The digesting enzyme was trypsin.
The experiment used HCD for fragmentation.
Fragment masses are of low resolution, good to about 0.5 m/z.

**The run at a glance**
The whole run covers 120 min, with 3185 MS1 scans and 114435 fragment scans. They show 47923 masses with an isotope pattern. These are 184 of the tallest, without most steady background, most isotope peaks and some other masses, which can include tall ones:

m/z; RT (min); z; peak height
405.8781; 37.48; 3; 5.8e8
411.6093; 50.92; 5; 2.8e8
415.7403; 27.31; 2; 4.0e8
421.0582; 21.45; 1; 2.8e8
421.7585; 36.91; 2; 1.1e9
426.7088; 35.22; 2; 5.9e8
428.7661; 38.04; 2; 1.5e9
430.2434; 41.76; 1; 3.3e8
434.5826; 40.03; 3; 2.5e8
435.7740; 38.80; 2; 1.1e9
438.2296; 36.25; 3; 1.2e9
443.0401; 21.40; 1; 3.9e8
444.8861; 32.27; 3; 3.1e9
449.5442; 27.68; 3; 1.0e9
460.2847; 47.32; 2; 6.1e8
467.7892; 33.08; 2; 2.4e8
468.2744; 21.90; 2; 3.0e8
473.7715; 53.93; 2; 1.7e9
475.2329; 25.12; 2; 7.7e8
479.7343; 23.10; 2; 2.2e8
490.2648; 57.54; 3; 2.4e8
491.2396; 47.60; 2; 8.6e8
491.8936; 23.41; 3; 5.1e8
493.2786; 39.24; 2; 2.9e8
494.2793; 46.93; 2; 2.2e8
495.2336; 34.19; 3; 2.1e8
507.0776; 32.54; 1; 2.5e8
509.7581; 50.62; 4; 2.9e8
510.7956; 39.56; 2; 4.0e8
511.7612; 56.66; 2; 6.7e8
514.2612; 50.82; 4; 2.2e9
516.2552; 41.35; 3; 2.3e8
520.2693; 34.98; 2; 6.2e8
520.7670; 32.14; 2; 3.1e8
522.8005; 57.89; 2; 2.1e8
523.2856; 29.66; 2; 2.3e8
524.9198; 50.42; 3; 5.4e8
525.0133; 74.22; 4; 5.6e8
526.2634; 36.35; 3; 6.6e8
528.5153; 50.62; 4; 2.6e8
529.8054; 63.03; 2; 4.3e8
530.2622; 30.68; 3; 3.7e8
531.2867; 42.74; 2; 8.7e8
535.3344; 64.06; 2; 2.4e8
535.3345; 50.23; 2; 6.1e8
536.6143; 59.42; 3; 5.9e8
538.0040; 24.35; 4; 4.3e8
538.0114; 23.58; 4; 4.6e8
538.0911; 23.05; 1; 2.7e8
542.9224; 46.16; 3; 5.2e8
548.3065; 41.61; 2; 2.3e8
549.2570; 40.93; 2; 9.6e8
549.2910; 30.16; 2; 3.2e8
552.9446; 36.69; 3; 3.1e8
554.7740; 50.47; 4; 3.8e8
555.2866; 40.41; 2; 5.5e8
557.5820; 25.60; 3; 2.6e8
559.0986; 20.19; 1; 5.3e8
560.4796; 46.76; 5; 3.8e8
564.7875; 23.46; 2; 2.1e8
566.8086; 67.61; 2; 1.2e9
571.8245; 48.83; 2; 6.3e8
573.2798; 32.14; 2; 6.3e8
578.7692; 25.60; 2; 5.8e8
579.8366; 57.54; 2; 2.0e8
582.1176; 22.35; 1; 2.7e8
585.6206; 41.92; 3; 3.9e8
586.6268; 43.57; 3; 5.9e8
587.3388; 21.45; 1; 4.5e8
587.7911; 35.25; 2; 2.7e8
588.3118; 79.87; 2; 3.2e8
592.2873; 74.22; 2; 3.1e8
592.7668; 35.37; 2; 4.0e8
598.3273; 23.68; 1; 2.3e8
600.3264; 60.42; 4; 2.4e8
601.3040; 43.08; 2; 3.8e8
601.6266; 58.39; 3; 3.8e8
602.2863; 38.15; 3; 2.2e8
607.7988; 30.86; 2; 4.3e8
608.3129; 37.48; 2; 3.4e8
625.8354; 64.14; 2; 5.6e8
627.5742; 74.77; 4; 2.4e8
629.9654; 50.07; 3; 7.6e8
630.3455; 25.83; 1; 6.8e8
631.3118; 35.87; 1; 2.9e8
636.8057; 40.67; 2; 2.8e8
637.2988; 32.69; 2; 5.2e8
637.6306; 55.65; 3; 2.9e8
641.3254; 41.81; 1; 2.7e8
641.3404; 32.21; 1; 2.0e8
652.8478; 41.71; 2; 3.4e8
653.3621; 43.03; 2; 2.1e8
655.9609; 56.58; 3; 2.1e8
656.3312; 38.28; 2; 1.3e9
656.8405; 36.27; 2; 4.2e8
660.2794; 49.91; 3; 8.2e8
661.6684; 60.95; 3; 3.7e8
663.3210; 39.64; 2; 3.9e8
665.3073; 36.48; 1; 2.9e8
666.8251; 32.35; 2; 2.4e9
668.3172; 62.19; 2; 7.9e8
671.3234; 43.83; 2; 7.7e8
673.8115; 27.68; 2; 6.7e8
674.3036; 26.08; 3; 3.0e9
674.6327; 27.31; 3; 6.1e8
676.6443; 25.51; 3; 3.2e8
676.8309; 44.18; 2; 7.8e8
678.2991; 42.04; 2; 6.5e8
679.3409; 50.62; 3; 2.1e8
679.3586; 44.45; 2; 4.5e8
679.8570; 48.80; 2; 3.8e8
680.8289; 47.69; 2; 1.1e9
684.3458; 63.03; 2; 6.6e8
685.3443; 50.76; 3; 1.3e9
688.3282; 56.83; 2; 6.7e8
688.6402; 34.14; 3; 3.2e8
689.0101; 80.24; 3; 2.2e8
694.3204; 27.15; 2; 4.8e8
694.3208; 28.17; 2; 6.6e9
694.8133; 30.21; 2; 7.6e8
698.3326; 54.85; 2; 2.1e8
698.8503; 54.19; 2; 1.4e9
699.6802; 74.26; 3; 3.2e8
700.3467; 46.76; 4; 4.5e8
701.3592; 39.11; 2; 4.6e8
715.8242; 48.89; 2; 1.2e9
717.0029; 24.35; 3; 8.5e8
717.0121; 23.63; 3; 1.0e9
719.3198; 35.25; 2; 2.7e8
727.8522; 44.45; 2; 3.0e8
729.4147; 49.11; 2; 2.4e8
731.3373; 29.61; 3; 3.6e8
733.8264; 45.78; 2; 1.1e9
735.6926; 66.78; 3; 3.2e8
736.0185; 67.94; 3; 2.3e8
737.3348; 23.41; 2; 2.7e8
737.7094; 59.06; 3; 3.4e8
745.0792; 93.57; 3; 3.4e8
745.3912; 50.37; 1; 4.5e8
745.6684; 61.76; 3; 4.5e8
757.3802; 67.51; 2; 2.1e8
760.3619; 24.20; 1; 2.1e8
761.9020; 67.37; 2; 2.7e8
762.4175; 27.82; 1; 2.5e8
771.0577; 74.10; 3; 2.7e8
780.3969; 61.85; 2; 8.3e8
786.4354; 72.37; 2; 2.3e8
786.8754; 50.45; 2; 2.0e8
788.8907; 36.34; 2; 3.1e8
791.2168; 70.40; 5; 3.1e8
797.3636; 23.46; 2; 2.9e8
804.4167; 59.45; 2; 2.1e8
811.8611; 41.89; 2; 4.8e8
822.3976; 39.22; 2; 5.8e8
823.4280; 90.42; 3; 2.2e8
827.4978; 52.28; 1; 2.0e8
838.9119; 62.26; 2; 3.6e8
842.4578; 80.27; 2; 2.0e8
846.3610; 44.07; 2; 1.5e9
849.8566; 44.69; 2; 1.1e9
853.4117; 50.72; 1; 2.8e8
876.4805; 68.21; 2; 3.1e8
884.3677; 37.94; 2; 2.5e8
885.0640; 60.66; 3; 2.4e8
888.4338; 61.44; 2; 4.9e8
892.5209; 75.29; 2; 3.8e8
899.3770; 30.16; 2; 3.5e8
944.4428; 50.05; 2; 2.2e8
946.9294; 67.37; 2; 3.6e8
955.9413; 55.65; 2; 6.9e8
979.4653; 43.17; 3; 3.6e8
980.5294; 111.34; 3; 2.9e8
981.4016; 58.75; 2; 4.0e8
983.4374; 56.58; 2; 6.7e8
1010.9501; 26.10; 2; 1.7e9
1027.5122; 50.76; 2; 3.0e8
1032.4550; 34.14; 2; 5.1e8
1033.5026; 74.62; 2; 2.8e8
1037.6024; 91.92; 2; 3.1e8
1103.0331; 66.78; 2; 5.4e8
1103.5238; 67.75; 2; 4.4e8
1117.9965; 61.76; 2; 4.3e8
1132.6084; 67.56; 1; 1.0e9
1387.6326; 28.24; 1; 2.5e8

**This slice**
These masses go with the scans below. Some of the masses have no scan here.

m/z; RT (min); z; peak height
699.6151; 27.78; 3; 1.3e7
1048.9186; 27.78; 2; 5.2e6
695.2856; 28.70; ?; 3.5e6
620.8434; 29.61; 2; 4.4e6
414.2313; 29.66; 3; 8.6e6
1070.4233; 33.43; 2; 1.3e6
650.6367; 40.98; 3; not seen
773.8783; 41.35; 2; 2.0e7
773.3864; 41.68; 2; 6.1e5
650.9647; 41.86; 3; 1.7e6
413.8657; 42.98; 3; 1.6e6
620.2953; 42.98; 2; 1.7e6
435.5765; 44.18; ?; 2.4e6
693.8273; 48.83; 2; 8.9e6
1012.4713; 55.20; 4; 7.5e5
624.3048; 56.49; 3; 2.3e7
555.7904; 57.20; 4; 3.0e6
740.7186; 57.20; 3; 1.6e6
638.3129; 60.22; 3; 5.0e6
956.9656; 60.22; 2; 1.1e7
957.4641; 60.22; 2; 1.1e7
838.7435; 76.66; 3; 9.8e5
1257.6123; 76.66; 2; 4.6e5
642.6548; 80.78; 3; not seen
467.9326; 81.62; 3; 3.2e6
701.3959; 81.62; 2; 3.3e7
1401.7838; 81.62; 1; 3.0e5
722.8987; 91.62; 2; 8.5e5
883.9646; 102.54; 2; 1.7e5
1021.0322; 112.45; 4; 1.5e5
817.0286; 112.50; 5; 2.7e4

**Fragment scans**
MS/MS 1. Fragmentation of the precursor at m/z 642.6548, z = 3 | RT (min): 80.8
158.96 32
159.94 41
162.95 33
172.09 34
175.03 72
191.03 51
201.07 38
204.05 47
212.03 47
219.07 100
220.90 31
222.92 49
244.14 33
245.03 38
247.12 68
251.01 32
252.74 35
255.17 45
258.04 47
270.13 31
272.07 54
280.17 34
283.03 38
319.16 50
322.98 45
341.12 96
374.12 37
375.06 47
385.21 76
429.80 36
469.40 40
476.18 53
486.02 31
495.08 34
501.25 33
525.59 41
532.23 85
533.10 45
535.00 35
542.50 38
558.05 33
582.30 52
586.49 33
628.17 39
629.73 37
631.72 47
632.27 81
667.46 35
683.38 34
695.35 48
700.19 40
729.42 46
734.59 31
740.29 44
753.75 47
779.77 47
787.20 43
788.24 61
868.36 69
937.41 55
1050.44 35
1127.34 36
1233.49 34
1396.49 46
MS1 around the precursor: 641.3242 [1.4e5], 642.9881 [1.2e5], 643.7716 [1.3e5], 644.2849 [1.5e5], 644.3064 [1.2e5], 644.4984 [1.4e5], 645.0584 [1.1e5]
Putative peptide: [+43.0058]-FC[+57.0215]ADRPFLFFIQHGK (prob. 0.90)
What each peak is: b1 (191.03), y2 (204.05), y3 (341.12), b7++ or y4 (469.40), y5 (582.30), y11++ (695.35), y6 or b11++ (729.42), y13++ (788.24), y14++ (868.36), b7 (937.41), b8 (1050.44)

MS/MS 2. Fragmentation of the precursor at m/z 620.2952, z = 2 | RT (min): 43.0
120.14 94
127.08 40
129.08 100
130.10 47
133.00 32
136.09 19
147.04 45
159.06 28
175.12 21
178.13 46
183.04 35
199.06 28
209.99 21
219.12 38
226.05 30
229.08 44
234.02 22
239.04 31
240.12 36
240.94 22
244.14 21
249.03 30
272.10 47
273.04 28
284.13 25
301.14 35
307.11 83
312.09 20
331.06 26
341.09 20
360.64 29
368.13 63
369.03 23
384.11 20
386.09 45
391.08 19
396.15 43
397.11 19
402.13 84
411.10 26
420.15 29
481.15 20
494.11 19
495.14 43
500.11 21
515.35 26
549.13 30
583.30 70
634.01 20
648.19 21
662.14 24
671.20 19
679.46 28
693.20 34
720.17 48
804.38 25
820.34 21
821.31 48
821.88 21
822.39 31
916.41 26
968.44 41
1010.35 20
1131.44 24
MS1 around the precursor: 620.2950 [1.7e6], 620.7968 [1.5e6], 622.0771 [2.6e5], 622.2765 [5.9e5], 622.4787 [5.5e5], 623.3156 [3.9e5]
Putative peptide: GDVFTHYIC[+57.0215]K (prob. 0.99)
What each peak is: F immonium (120.14), y1-H2O (129.08), Y immonium (136.09), y1 (147.04), a3 (244.14), b3 (272.10), y2 (307.11), y5++ (360.64), a4 (391.08), y6++ or b7++ (411.10), y3 (420.15), y4 (583.30), y5 (720.17), y6-NH3 (804.38), b7 (820.34), y6 (821.31), y7 (968.44)

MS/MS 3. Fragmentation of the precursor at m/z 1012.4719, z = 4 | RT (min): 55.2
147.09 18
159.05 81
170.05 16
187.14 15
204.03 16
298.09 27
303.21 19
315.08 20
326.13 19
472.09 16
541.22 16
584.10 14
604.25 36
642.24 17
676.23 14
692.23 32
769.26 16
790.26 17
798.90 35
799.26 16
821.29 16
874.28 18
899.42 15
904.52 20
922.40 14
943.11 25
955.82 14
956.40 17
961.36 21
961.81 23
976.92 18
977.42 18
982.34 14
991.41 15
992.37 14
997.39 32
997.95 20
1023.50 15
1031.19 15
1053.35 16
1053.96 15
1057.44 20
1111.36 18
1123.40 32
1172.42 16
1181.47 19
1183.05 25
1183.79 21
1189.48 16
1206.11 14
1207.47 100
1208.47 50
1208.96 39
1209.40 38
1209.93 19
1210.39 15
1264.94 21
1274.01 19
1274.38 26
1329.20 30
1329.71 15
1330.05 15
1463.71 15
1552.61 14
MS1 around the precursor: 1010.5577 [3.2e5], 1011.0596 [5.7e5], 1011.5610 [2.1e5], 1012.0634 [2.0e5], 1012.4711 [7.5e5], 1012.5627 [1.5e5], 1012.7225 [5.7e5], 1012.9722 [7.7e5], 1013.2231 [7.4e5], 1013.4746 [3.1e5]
Putative peptide: ASEKPEASEKPAGAQDPIDALSGDLDSC[+57.0215]PSTTEASTNTAK (prob. 0.90)
What each peak is: y1 (147.09), b2 (159.05), y12++ or y6-NH3 (604.25), b6 (642.24), y7 (692.23), b16++ (798.90), y8 (821.29), y17++ (899.42), y9 (922.40), b19++ (961.36), b20++ (997.39), y10 (1023.50), b21++ (1053.35), b10 (1057.44), b24++ (1183.05), y12-H2O (1189.48), y12 (1207.47), y12 isotope (1208.47), b15-H2O (1463.71), y15-NH3 (1552.61)

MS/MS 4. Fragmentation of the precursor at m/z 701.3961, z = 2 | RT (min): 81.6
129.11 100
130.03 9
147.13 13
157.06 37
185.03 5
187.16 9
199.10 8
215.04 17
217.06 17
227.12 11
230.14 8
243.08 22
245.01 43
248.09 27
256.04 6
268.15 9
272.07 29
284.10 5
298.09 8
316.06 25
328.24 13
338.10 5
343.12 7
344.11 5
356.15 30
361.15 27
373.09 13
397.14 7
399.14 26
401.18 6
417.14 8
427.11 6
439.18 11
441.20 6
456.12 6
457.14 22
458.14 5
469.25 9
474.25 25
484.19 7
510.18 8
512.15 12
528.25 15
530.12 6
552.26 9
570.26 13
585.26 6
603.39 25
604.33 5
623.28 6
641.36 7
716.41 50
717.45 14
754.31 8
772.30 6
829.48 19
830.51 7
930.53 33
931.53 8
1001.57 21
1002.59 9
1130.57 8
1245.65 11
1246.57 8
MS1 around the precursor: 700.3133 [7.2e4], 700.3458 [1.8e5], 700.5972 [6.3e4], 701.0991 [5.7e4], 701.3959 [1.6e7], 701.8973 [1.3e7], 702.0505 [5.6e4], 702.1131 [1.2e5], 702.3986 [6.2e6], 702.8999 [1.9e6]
Putative peptide: GVDEATIIEILTK (prob. 0.99)
What each peak is: a2 (129.11), y1 (147.13), b2 (157.06), y2-H2O (230.14), y2 (248.09), b3 (272.07), y3-H2O (343.12), y3 (361.15), a4 (373.09), b4 (401.18), y4 (474.25), y5-H2O (585.26), y5 (603.39), y5 isotope (604.33), y11++ (623.28), y6 (716.41), y6 isotope (717.45), y7 (829.48), y7 isotope (830.51), y8 (930.53), y8 isotope (931.53), y9 (1001.57), y9 isotope (1002.59), y10 (1130.57), y11 (1245.65), y11 isotope (1246.57)

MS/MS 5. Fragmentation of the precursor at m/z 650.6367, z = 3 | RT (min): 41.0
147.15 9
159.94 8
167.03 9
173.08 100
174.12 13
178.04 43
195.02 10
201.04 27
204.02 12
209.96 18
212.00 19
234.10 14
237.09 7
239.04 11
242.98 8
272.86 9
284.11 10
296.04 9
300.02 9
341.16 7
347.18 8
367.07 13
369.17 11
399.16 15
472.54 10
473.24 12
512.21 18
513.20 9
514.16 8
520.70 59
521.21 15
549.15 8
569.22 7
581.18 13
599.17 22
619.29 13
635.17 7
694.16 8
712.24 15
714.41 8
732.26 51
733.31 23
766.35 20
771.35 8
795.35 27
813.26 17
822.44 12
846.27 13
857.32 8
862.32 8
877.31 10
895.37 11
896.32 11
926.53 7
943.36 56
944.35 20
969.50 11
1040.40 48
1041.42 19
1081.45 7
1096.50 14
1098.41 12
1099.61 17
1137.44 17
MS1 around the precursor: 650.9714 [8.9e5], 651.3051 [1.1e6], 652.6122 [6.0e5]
Putative peptide: HTC[+57.0215]ISITPPPNPC[+57.0215]ENGR (prob. 0.99)
What each peak is: b2 (239.04), b5++ (300.02), b3 (399.16), b4 (512.21), y9++ (520.70), y10++ (569.22), b5-H2O (581.18), b5 (599.17), y5 (635.17), b6 (712.24), y6 (732.26), y6 isotope (733.31), b7-H2O (795.35), b7 (813.26), y7 (846.27), y8 (943.36), y8 isotope (944.35), y9 (1040.40), y9 isotope (1041.42), y10 (1137.44)

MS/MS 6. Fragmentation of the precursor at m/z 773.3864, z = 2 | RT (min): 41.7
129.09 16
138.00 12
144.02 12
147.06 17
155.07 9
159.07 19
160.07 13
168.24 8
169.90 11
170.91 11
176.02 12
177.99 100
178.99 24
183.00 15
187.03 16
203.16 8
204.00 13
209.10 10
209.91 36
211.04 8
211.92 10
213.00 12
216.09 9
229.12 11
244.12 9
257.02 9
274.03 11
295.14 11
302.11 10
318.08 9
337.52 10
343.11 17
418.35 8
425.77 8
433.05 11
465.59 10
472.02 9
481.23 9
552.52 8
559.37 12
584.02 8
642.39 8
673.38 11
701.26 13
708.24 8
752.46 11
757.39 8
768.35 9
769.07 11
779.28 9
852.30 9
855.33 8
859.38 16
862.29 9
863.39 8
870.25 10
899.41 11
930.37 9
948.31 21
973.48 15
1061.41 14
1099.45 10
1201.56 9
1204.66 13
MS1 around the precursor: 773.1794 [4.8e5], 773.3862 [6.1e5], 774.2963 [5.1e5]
Putative peptide: ASDADLNWNNLKGK (prob. 0.90)
What each peak is: y1-H2O (129.09), y1 (147.06), y2-NH3 (187.03), y2 (204.00), b3 (274.03), y5 (559.37), y6 (673.38), b8-H2O (855.33), y7 (859.38), y8 (973.48), y10 (1201.56)

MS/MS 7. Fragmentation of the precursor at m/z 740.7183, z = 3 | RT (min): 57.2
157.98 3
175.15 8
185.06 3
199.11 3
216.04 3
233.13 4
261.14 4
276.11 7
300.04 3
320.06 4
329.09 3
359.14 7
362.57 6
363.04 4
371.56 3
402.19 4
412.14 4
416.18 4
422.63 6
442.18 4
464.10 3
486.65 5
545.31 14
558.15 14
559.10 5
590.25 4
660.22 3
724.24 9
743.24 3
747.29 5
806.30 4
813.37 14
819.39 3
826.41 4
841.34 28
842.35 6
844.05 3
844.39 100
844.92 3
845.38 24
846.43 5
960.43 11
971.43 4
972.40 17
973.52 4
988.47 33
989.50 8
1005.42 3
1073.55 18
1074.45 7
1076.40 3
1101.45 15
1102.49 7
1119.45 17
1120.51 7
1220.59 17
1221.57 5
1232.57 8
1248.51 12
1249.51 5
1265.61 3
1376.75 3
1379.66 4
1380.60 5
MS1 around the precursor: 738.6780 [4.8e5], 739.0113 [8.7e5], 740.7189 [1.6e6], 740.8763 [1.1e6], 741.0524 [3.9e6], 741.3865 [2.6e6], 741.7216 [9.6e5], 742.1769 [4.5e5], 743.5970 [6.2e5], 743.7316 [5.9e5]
Putative peptide: RSDAQPSVFLFKPSDEQLR (prob. 0.99)
What each peak is: y1-NH3 (157.98), y1 (175.15), a2 (216.04), b3 (359.14), b7++ (371.56), y3 (416.18), y7++ (422.63), y4 (545.31), b5 (558.15), b5 isotope (559.10), y5 (660.22), b7-H2O (724.24), y6 (747.29), a8 (813.37), y7-H2O (826.41), b8 (841.34), b8 isotope (842.35), y7 (844.39), a9 (960.43), y8 (972.40), y8 isotope (973.52), b9 (988.47), b9 isotope (989.50), b10 (1101.45), y9 (1119.45), y9 isotope (1120.51), a11 (1220.59), y10 (1232.57), b11 (1248.51), b11 isotope (1249.51), b12 (1376.75), y11 (1379.66)

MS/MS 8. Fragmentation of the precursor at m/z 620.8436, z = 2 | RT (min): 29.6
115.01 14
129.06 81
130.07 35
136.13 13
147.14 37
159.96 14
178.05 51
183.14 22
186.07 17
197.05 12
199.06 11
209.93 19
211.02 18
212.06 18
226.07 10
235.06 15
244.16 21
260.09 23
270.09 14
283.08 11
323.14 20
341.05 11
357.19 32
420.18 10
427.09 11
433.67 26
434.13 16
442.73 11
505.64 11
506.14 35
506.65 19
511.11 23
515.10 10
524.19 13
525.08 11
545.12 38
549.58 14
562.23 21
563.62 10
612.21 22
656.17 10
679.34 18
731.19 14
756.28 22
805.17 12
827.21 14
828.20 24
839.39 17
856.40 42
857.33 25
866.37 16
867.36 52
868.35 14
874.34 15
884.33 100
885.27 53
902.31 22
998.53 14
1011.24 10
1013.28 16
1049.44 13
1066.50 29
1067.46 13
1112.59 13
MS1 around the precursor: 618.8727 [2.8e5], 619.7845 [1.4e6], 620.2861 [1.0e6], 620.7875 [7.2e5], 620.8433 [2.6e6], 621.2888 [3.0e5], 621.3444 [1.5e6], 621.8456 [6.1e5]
Putative peptide: QNYRPPQPLK (prob. 0.99)
What each peak is: y1-H2O (129.06), Y immonium (136.13), y1 (147.14), b2-NH3 (226.07), y2 (260.09), y3 (357.19), b4-NH3 (545.12), b4 (562.23), y6 (679.34), b6 (756.28), b7-H2O (866.37), b7-NH3 (867.36), b7-NH3 isotope (868.35), b7 (884.33), b7 isotope (885.27), y8 (998.53), a9 (1066.50), y9 (1112.59)

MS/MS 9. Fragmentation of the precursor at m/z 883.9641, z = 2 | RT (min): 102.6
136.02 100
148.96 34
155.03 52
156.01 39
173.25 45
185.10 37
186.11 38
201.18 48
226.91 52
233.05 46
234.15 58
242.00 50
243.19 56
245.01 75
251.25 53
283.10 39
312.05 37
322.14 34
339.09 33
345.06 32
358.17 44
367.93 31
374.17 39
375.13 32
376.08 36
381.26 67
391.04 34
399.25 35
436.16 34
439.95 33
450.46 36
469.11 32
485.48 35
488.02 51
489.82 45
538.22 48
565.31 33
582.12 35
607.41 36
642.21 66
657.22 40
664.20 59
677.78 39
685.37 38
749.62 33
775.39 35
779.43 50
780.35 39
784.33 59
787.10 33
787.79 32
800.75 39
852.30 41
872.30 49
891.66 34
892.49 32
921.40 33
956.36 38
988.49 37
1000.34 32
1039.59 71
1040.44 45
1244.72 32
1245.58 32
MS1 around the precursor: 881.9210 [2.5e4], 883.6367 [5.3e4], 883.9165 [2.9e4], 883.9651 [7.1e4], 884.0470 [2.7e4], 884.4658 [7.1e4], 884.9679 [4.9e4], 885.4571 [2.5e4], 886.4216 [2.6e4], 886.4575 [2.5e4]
Putative peptide: EDIEQLFLDVALFSK (prob. 0.99)
What each peak is: y2 (234.15), b2 (245.01), b3 (358.17), y3 (381.26), y5 (565.31), y7 (779.43), y8 (892.49), b8 (988.49), y9 (1039.59), y9 isotope (1040.44)

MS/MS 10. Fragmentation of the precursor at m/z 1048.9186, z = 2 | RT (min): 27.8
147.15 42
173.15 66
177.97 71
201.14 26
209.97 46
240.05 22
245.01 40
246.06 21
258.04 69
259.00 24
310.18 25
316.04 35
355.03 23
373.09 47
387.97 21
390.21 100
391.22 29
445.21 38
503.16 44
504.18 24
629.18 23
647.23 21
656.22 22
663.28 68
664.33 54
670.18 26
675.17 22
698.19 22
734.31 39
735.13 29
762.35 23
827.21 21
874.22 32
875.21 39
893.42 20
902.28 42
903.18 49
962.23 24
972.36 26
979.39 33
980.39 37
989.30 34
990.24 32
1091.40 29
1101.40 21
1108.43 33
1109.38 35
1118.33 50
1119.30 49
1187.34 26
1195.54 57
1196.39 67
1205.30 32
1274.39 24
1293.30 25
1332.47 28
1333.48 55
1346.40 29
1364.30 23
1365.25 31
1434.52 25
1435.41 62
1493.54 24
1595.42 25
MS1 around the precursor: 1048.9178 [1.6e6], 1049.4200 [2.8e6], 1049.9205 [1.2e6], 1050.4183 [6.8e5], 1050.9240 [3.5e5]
Putative peptide: SLDEC[+57.0215]C[+57.0215]HSESSAAC[+57.0215]LNEK (prob. 0.99)
What each peak is: y1 (147.15), a2 (173.15), b2 (201.14), b3 (316.04), y3 (390.21), y3 isotope (391.22), b4 (445.21), y4 (503.16), y5 (663.28), y6 (734.31), b7 (902.28), y9 (979.39), b8 (989.30), y10-NH3 (1091.40), y10 (1108.43), b9 (1118.33), b10-H2O (1187.34), y11 (1195.54), b10 (1205.30), b11-H2O (1274.39), y12 (1332.47), b13 (1434.52)

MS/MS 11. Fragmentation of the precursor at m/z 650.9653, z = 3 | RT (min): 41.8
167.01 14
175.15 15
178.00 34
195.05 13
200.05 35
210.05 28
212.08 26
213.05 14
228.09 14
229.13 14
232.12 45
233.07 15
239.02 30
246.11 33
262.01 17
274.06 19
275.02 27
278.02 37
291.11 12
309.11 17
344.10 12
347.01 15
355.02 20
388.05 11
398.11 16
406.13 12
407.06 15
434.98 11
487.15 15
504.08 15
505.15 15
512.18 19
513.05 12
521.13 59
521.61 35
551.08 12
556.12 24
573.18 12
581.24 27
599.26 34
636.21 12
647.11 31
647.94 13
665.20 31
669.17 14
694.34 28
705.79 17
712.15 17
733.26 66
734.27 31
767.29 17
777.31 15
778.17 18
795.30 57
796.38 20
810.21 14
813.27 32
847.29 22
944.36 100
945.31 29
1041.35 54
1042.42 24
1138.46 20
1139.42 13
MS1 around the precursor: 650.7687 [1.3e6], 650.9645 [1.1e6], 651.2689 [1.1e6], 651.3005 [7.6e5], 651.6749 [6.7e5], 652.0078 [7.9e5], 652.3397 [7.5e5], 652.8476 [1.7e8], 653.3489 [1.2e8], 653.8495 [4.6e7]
Compared with scan 5, this peptide measures about 0.99 Da heavier. Shared peaks include that scan's b2, b4, b5, b7 and y9++.
Putative peptide: HTC[+57.0215]ISITPPPNPC[+57.0215]EN[+0.9840]GR (prob. 0.98)
What each peak is: y1 (175.15), b3++ (200.05), y2 (232.12), b2 (239.02), y3 (347.01), b9++ (504.08), b4 (512.18), y9++ (521.13), b5-H2O (581.24), b5 (599.26), y5 (636.21), b6-H2O (694.34), y6 (733.26), y6 isotope (734.27), y14++ (777.31), b7 (813.27), y7 (847.29), y8 (944.36), y8 isotope (945.31), y9 (1041.35), y9 isotope (1042.42), y10 (1138.46), y10 isotope (1139.42)

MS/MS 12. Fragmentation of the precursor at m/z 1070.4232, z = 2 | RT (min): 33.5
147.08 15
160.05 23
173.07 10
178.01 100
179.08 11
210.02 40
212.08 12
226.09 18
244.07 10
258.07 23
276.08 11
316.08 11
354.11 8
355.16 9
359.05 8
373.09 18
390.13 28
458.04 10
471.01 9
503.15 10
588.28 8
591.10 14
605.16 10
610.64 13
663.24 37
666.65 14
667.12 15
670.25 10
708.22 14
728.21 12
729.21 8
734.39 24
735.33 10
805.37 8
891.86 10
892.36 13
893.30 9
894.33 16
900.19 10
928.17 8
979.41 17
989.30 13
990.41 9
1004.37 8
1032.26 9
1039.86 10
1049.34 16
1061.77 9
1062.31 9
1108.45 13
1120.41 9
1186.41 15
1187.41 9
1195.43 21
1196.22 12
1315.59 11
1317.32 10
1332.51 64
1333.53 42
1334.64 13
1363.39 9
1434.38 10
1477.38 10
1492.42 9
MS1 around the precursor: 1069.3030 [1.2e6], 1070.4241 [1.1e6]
Compared with scan 10, the neutral mass is about 43.01 Da heavier. The peaks in common include that scan's y3, y4, y5, y6, y9, y10, y11 and y12. Moved by the same mass: scan 10's b2 to 244.07, b3 to 359.05, b8 to 1032.26, b13 to 1477.38.
Putative peptide: [+43.0058]-SLDEC[+57.0215]C[+57.0215]HSESSAAC[+57.0215]LNEK (prob. 0.85)
What each peak is: y1 (147.08), b2-H2O (226.09), b2 (244.07), y2-H2O (258.07), y2 (276.08), b3 (359.05), y3-NH3 (373.09), y3 (390.13), y4 (503.15), y5 (663.24), y12++ (666.65), y6 (734.39), y6 isotope (735.33), y7 (805.37), y8 (892.36), y8 isotope (893.30), b7-NH3 (928.17), y9 (979.41), a8 (1004.37), b8 (1032.26), y10 (1108.45), y11 (1195.43), b11-H2O (1317.32), y12 (1332.51), y12 isotope (1333.53), b13 (1477.38), y13 (1492.42)

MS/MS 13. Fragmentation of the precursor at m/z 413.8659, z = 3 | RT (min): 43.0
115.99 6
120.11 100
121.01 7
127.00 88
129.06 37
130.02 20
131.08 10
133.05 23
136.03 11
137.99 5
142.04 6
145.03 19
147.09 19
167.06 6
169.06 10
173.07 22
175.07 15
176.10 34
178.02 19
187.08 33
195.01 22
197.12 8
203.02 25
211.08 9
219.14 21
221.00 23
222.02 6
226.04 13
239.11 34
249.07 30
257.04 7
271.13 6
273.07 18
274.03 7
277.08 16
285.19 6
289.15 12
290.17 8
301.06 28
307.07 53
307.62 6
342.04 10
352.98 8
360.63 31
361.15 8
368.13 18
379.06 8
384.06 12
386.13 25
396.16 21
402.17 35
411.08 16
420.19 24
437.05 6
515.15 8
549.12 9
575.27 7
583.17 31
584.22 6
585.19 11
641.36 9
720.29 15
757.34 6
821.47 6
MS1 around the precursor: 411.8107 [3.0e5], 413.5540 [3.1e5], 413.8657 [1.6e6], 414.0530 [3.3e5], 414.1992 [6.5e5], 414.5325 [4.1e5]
The same neutral mass as scan 2, at another charge and at about the same time. Shared peaks include scan 2's y1, y2, y3, y4, y5, y5++ and y6.
Putative peptide: GDVFTHYIC[+57.0215]K (prob. 0.99)
What each peak is: F immonium (120.11), y1-H2O (129.06), Y immonium (136.03), a2 (145.03), y1 (147.09), b2 (173.07), y2-H2O (289.15), y2 (307.07), y5++ (360.63), y6++ or b7++ (411.08), y3 (420.19), y4 (583.17), y4 isotope (584.22), y5 (720.29), y6 (821.47)

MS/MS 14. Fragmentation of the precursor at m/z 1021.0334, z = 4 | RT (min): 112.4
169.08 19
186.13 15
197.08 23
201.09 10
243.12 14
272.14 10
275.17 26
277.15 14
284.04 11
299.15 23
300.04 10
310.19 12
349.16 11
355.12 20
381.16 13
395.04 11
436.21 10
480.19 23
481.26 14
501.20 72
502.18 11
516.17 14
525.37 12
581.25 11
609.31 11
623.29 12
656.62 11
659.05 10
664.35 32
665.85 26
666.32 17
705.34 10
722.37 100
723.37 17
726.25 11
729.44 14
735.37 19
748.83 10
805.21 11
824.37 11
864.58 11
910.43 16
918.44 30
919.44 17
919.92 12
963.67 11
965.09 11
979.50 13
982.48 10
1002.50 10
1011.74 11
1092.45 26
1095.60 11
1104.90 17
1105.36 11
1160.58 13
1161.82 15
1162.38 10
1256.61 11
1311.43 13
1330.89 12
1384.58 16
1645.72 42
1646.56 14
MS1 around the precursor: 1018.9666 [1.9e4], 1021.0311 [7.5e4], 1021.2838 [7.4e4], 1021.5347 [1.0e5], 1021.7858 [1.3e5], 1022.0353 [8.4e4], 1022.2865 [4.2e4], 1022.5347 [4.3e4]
Putative peptide: KNPLGLVPVLETSLGQLIYESAITC[+57.0215]EYLDEAYPEKK (prob. 0.99)
What each peak is: b2 (243.12), y2 (275.17), b4-NH3 (436.21), y4 (501.20), y4 isotope (502.18), b6 (623.29), y5 (664.35), b7-NH3 (705.34), b7 (722.37), b7 isotope (723.37), y6 (735.37), b16++ (824.37), b9 (918.44), b9 isotope (919.44), y8 (979.50), y9 (1092.45), y18++ (1104.90), b11 (1160.58), b22++ (1162.38), y11 (1384.58), y13 (1645.72), y13 isotope (1646.56)

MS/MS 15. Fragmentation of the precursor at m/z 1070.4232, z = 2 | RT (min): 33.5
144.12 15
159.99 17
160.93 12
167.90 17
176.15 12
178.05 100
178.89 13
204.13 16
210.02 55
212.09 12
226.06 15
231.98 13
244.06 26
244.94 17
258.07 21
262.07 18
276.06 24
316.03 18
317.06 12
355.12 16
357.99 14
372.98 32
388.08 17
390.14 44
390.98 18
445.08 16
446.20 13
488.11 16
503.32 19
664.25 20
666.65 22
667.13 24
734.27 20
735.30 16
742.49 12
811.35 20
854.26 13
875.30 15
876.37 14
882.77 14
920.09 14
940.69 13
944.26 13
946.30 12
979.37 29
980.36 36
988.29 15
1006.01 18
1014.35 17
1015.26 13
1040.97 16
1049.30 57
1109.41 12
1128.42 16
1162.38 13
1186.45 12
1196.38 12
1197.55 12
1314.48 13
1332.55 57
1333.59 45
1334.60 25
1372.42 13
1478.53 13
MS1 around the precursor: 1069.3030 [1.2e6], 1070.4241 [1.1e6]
Putative peptide: [+43.0058]-SLDEC[+57.0215]C[+57.0215]HSESSAAC[+57.0215]LNEK (prob. 0.40)
What each peak is: b2-H2O (226.06), b2 (244.06), y2-H2O (258.07), y2 (276.06), y3 (390.14), b4 (488.11), y4 (503.32), y12++ (666.65), y6 (734.27), y8-NH3 (875.30), y9 (979.37), b8-H2O (1014.35), b8-H2O isotope (1015.26), y12-H2O (1314.48), y12 (1332.55), y12 isotope (1333.59)

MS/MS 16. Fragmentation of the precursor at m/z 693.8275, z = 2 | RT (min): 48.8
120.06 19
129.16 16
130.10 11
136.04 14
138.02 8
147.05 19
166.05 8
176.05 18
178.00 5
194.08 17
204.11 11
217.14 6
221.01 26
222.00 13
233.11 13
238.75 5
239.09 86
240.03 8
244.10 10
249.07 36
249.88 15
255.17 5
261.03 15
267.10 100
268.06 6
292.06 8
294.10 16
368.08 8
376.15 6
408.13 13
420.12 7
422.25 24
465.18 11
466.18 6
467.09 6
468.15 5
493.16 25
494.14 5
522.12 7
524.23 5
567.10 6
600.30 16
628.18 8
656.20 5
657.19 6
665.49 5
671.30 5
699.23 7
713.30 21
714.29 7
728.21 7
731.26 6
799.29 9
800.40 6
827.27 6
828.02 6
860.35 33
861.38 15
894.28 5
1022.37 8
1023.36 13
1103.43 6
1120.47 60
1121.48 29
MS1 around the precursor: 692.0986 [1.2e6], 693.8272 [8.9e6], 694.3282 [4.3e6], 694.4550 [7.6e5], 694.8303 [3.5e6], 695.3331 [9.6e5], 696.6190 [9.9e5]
Putative peptide: HEPYFGYAGAFK (prob. 0.99)
What each peak is: F immonium (120.06), Y immonium (136.04), y1 (147.05), a2 (239.09), b2-H2O (249.07), b2 (267.10), y2 (294.10), y4 (422.25), y5 (493.16), y5 isotope (494.14), b5-NH3 (657.19), y7 (713.30), y7 isotope (714.29), b6 (731.26), y8 (860.35), y8 isotope (861.38), b7 (894.28), b9 (1022.37), y9 (1023.36), y10-NH3 (1103.43), y10 (1120.47), y10 isotope (1121.48)

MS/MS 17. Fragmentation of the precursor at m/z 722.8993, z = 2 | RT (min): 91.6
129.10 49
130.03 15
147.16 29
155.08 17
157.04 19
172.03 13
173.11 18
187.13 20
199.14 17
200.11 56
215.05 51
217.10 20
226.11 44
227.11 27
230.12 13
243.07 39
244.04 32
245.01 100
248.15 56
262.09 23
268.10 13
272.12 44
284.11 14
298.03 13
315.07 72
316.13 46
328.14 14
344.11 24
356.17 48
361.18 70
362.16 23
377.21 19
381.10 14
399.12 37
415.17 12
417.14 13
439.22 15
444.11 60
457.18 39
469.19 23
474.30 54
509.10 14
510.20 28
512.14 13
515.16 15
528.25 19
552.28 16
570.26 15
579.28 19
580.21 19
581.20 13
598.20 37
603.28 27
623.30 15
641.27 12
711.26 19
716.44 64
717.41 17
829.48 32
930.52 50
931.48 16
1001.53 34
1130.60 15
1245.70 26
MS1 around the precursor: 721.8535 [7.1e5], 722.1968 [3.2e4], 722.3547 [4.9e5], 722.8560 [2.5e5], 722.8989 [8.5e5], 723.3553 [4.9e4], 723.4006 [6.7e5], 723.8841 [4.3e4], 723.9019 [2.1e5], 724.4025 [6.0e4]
Compared with scan 4, this peptide measures about 43.01 Da heavier. Shared peaks include that scan's y5, y6, y7, y8, y9, y10, y11 and y11++. Moved by the same mass: that scan's b2 to 200.11, b3 to 315.07, b4 to 444.11.
Putative peptide: [+43.0058]-GVDEATIIEILTK (prob. 0.90)
What each peak is: y1-H2O (129.10), y1 (147.16), a2 (172.03), b2 (200.11), y2-H2O (230.12), y2 (248.15), b3 (315.07), y3-NH3 (344.11), y3 (361.18), y3 isotope (362.16), y7++ (415.17), b4 (444.11), y4 (474.30), b5 (515.16), b6-H2O (598.20), y5 (603.28), y11++ (623.30), b7-H2O (711.26), y6 (716.44), y6 isotope (717.41), y7 (829.48), y8 (930.52), y8 isotope (931.48), y9 (1001.53), y10 (1130.60), y11 (1245.70)

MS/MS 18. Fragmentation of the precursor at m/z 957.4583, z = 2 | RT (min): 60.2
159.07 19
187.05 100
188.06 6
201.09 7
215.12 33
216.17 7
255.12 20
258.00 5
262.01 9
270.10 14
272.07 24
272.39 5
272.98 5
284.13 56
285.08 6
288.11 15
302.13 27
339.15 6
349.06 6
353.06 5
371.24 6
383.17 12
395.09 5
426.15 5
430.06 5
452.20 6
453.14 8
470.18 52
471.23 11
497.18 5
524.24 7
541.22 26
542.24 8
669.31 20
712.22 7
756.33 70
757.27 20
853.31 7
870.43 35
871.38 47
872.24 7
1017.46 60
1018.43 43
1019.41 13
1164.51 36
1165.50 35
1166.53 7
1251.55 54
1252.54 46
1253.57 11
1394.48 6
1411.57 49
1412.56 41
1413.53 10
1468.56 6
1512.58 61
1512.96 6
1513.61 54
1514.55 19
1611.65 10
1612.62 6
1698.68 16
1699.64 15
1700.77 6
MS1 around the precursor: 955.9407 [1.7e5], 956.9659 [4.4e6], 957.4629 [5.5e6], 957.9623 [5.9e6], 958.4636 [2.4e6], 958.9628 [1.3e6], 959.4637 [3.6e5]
Putative peptide: TISVTC[+57.0215]SFFN[+0.9840]SQAPTPR (prob. 0.90)
What each peak is: a2 (187.05), b2 (215.12), y2-NH3 (255.12), y2 (272.07), b3-H2O (284.13), b3 (302.13), b4-H2O (383.17), y4-H2O (452.20), y4-NH3 (453.14), y4 (470.18), y4 isotope (471.23), y5-NH3 (524.24), y5 (541.22), y5 isotope (542.24), y6 (669.31), y7 (756.33), y7 isotope (757.27), y8-H2O (853.31), y8 (871.38), y8 isotope (872.24), y9 (1018.43), y9 isotope (1019.41), y10 (1165.50), y10 isotope (1166.53), y11 (1252.54), y11 isotope (1253.57), y12-H2O (1394.48), y12 (1412.56), y12 isotope (1413.53), y13 (1513.61), y13 isotope (1514.55)

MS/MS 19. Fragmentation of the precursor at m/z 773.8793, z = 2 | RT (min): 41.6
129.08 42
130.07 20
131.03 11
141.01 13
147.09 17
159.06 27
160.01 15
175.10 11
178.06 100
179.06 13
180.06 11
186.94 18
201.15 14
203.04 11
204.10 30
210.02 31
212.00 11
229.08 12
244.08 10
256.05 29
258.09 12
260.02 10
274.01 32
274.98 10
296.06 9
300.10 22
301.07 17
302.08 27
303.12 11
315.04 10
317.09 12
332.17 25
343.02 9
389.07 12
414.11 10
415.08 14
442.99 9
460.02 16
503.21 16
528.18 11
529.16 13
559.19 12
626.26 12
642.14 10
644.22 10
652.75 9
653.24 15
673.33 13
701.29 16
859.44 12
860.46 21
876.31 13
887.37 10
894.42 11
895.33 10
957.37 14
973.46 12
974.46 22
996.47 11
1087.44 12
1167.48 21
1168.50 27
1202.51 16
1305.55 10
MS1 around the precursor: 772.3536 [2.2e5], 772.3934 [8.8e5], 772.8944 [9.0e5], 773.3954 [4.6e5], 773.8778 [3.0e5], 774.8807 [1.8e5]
Relative to scan 6, this peptide measures about 0.99 Da heavier. Recurring here: scan 6's b3, y1, y2, y5, y6 and y7.
Putative peptide: ASDADLN[+0.9840]WNNLKGK (prob. 0.65); else ASDADLNWN[+0.9840]NLKGK (prob. 0.25)
Too few site-determining ions to place the modification firmly.
What each peak is (top candidate): y1-H2O (129.08), b2-H2O (141.01), y1 (147.09), y2 (204.10), b3-H2O (256.05), b3 (274.01), a4 (317.09), y3 (332.17), b5 (460.02), y5 (559.19), y6 (673.33), y7 (859.44), y8 (974.46), y9 (1087.44), y10 (1202.51)

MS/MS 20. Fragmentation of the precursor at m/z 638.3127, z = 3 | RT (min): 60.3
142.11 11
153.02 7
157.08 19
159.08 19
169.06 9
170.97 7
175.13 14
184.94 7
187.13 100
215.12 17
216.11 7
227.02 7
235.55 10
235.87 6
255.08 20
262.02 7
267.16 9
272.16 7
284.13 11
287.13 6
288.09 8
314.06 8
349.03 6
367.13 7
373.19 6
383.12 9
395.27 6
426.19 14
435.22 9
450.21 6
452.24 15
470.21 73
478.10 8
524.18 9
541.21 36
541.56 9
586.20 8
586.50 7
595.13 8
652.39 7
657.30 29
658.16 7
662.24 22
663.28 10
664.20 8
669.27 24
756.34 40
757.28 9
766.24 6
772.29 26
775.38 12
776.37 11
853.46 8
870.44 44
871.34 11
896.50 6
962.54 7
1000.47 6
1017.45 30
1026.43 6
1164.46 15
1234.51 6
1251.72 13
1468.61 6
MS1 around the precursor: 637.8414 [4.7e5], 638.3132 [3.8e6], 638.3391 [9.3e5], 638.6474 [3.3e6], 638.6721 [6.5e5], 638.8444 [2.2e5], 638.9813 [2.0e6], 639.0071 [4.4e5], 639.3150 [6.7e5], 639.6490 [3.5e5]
Against scan 18, this peptide measures about 0.99 Da lighter. Recurring here: scan 18's b2, y2, y4, y5, y6 and y7.
Putative peptide: TISVTC[+57.0215]SFFNSQAPTPR (prob. 0.99)
What each peak is: y1-H2O (157.08), y1 (175.13), a2 (187.13), b2 (215.12), y4++ (235.55), y2-NH3 (255.08), y2 (272.16), b3-H2O (284.13), y3 (373.19), b4-H2O (383.12), y4-H2O (452.24), y4 (470.21), y5-NH3 (524.18), y5 (541.21), b6 (662.24), b6 isotope (663.28), y6 (669.27), y7 (756.34), y7 isotope (757.28), b8 (896.50), y9-NH3 (1000.47), y9 (1017.45), y10 (1164.46), y11-NH3 (1234.51)

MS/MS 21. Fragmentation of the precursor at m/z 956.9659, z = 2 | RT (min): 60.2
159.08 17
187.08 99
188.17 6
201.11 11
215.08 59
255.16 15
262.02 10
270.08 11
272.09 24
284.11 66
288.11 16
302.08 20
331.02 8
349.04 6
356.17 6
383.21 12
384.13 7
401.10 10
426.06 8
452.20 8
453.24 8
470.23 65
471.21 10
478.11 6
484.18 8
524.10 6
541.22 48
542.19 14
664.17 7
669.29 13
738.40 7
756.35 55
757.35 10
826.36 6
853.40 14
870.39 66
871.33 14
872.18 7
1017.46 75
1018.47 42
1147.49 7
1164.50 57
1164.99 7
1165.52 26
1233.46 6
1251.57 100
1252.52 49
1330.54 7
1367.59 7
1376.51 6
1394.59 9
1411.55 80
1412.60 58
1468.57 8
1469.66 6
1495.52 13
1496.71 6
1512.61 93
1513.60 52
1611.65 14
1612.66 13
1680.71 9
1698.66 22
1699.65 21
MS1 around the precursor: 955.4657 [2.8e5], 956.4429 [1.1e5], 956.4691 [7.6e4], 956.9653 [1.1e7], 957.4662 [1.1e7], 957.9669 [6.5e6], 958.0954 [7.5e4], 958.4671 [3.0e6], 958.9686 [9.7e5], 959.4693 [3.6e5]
Same neutral mass as scan 20, at another charge and at about the same time. Recurring here: that scan's b2, y2, y4, y5, y6, y7, y9 and y10.
Putative peptide: TISVTC[+57.0215]SFFNSQAPTPR (prob. 0.99)
What each peak is: a2 (187.08), b2 (215.08), y2-NH3 (255.16), y2 (272.09), b3-H2O (284.11), b3 (302.08), y3-NH3 (356.17), b4-H2O (383.21), b4 (401.10), y4-H2O (452.20), y4-NH3 (453.24), y4 (470.23), y4 isotope (471.21), b5-H2O (484.18), y5-NH3 (524.10), y5 (541.22), y5 isotope (542.19), y6 (669.29), y7-H2O (738.40), y7 (756.35), y7 isotope (757.35), y8-NH3 (853.40), y8 (870.39), y8 isotope (871.33), y9 (1017.46), y9 isotope (1018.47), y10-NH3 (1147.49), y10 (1164.50), y11-H2O (1233.46), y11 (1251.57), y11 isotope (1252.52), y12-NH3 (1394.59), y12 (1411.55), y12 isotope (1412.60), y13-NH3 (1495.52), y13-NH3 isotope (1496.71), y13 (1512.61), y13 isotope (1513.60), y14 (1611.65), y14 isotope (1612.66), y15-H2O (1680.71), y15 (1698.66), y15 isotope (1699.65)

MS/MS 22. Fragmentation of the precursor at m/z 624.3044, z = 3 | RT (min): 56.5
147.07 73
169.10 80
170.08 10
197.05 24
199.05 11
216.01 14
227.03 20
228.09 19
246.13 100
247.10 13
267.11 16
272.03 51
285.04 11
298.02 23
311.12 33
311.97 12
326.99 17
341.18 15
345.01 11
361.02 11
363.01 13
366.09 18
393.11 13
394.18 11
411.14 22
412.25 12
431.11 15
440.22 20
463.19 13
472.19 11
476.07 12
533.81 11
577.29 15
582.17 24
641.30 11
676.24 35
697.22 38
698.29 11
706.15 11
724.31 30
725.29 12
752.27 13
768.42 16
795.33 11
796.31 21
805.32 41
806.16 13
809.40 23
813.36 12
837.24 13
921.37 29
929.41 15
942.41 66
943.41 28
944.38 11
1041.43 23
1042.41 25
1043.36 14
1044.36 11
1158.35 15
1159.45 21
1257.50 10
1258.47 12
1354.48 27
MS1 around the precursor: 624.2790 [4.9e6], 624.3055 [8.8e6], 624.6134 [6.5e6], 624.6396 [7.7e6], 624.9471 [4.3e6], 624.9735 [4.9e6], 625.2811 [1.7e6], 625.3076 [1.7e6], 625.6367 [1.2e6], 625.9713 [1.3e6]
Putative peptide: C[+39.9949]KPVNTFVHESLDDVK (prob. 0.70)
What each peak is: y1 (147.07), y2 (246.13), b2 (272.03), a3 (341.18), y3 (361.02), y8++ (472.19), y4 (476.07), b9++ (533.81), b5 (582.17), y6 (676.24), y13++ (752.27), y7 (805.32), y7 isotope (806.16), b14++ or b7-NH3 (813.36), b8 (929.41), y8 (942.41), y8 isotope (943.41), y9 (1041.43)

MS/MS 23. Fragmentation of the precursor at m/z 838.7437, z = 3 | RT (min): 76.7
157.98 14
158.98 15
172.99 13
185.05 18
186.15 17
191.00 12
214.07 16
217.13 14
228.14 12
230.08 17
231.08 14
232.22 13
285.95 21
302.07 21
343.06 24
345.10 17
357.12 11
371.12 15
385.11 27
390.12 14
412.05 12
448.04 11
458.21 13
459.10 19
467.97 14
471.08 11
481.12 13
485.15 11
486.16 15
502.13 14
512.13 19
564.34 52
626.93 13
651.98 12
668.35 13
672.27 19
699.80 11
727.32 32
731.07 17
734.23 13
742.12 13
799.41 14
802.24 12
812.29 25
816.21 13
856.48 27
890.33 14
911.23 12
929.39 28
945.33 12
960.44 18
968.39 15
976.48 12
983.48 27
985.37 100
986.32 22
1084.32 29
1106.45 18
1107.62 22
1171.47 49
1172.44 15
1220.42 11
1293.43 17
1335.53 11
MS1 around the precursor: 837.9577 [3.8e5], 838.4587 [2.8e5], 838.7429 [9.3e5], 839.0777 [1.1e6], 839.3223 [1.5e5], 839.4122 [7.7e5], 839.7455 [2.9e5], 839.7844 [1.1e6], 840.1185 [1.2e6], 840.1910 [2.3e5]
Putative peptide: IGDLVSTDQPFGLSVEEYGFQGR (prob. 0.90)
What each peak is: y1-NH3 (157.98), y2-H2O (214.07), b3 (285.95), y5 (564.34), b7-H2O (668.35), b13++ (672.27), y6 (727.32), y7 (856.48), b9 (929.39), y8-NH3 (968.39), y8 (985.37), y8 isotope (986.32), y9 (1084.32), y10 (1171.47)

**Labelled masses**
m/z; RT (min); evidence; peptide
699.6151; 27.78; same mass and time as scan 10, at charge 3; SLDEC[+57.0215]C[+57.0215]HSESSAAC[+57.0215]LNEK
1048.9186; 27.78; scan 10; SLDEC[+57.0215]C[+57.0215]HSESSAAC[+57.0215]LNEK
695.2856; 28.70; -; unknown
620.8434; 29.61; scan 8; QNYRPPQPLK
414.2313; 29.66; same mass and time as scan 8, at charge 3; QNYRPPQPLK
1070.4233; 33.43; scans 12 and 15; [+43.0058]-SLDEC[+57.0215]C[+57.0215]HSESSAAC[+57.0215]LNEK
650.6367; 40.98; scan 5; HTC[+57.0215]ISITPPPNPC[+57.0215]ENGR
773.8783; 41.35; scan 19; ASDADLN[+0.9840]WNNLKGK (site uncertain)
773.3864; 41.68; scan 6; ASDADLNWNNLKGK
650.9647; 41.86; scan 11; HTC[+57.0215]ISITPPPNPC[+57.0215]EN[+0.9840]GR
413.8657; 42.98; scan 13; GDVFTHYIC[+57.0215]K
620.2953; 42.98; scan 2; GDVFTHYIC[+57.0215]K
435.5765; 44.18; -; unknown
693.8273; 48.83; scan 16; HEPYFGYAGAFK
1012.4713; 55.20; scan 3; ASEKPEASEKPAGAQDPIDALSGDLDSC[+57.0215]PSTTEASTNTAK
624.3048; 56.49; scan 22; C[+39.9949]KPVNTFVHESLDDVK (uncertain)
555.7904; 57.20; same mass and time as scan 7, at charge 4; RSDAQPSVFLFKPSDEQLR
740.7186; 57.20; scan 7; RSDAQPSVFLFKPSDEQLR
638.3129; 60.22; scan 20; TISVTC[+57.0215]SFFNSQAPTPR
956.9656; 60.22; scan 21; TISVTC[+57.0215]SFFNSQAPTPR
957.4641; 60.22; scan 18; TISVTC[+57.0215]SFFN[+0.9840]SQAPTPR
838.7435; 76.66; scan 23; IGDLVSTDQPFGLSVEEYGFQGR
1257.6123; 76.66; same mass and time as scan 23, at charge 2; IGDLVSTDQPFGLSVEEYGFQGR
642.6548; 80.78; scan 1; [+43.0058]-FC[+57.0215]ADRPFLFFIQHGK
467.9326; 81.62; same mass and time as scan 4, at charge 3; GVDEATIIEILTK
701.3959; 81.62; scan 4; GVDEATIIEILTK
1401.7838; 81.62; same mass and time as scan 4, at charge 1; GVDEATIIEILTK
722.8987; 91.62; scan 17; [+43.0058]-GVDEATIIEILTK
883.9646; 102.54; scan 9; EDIEQLFLDVALFSK
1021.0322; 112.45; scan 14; KNPLGLVPVLETSLGQLIYESAITC[+57.0215]EYLDEAYPEKK
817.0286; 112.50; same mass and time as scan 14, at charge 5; KNPLGLVPVLETSLGQLIYESAITC[+57.0215]EYLDEAYPEKK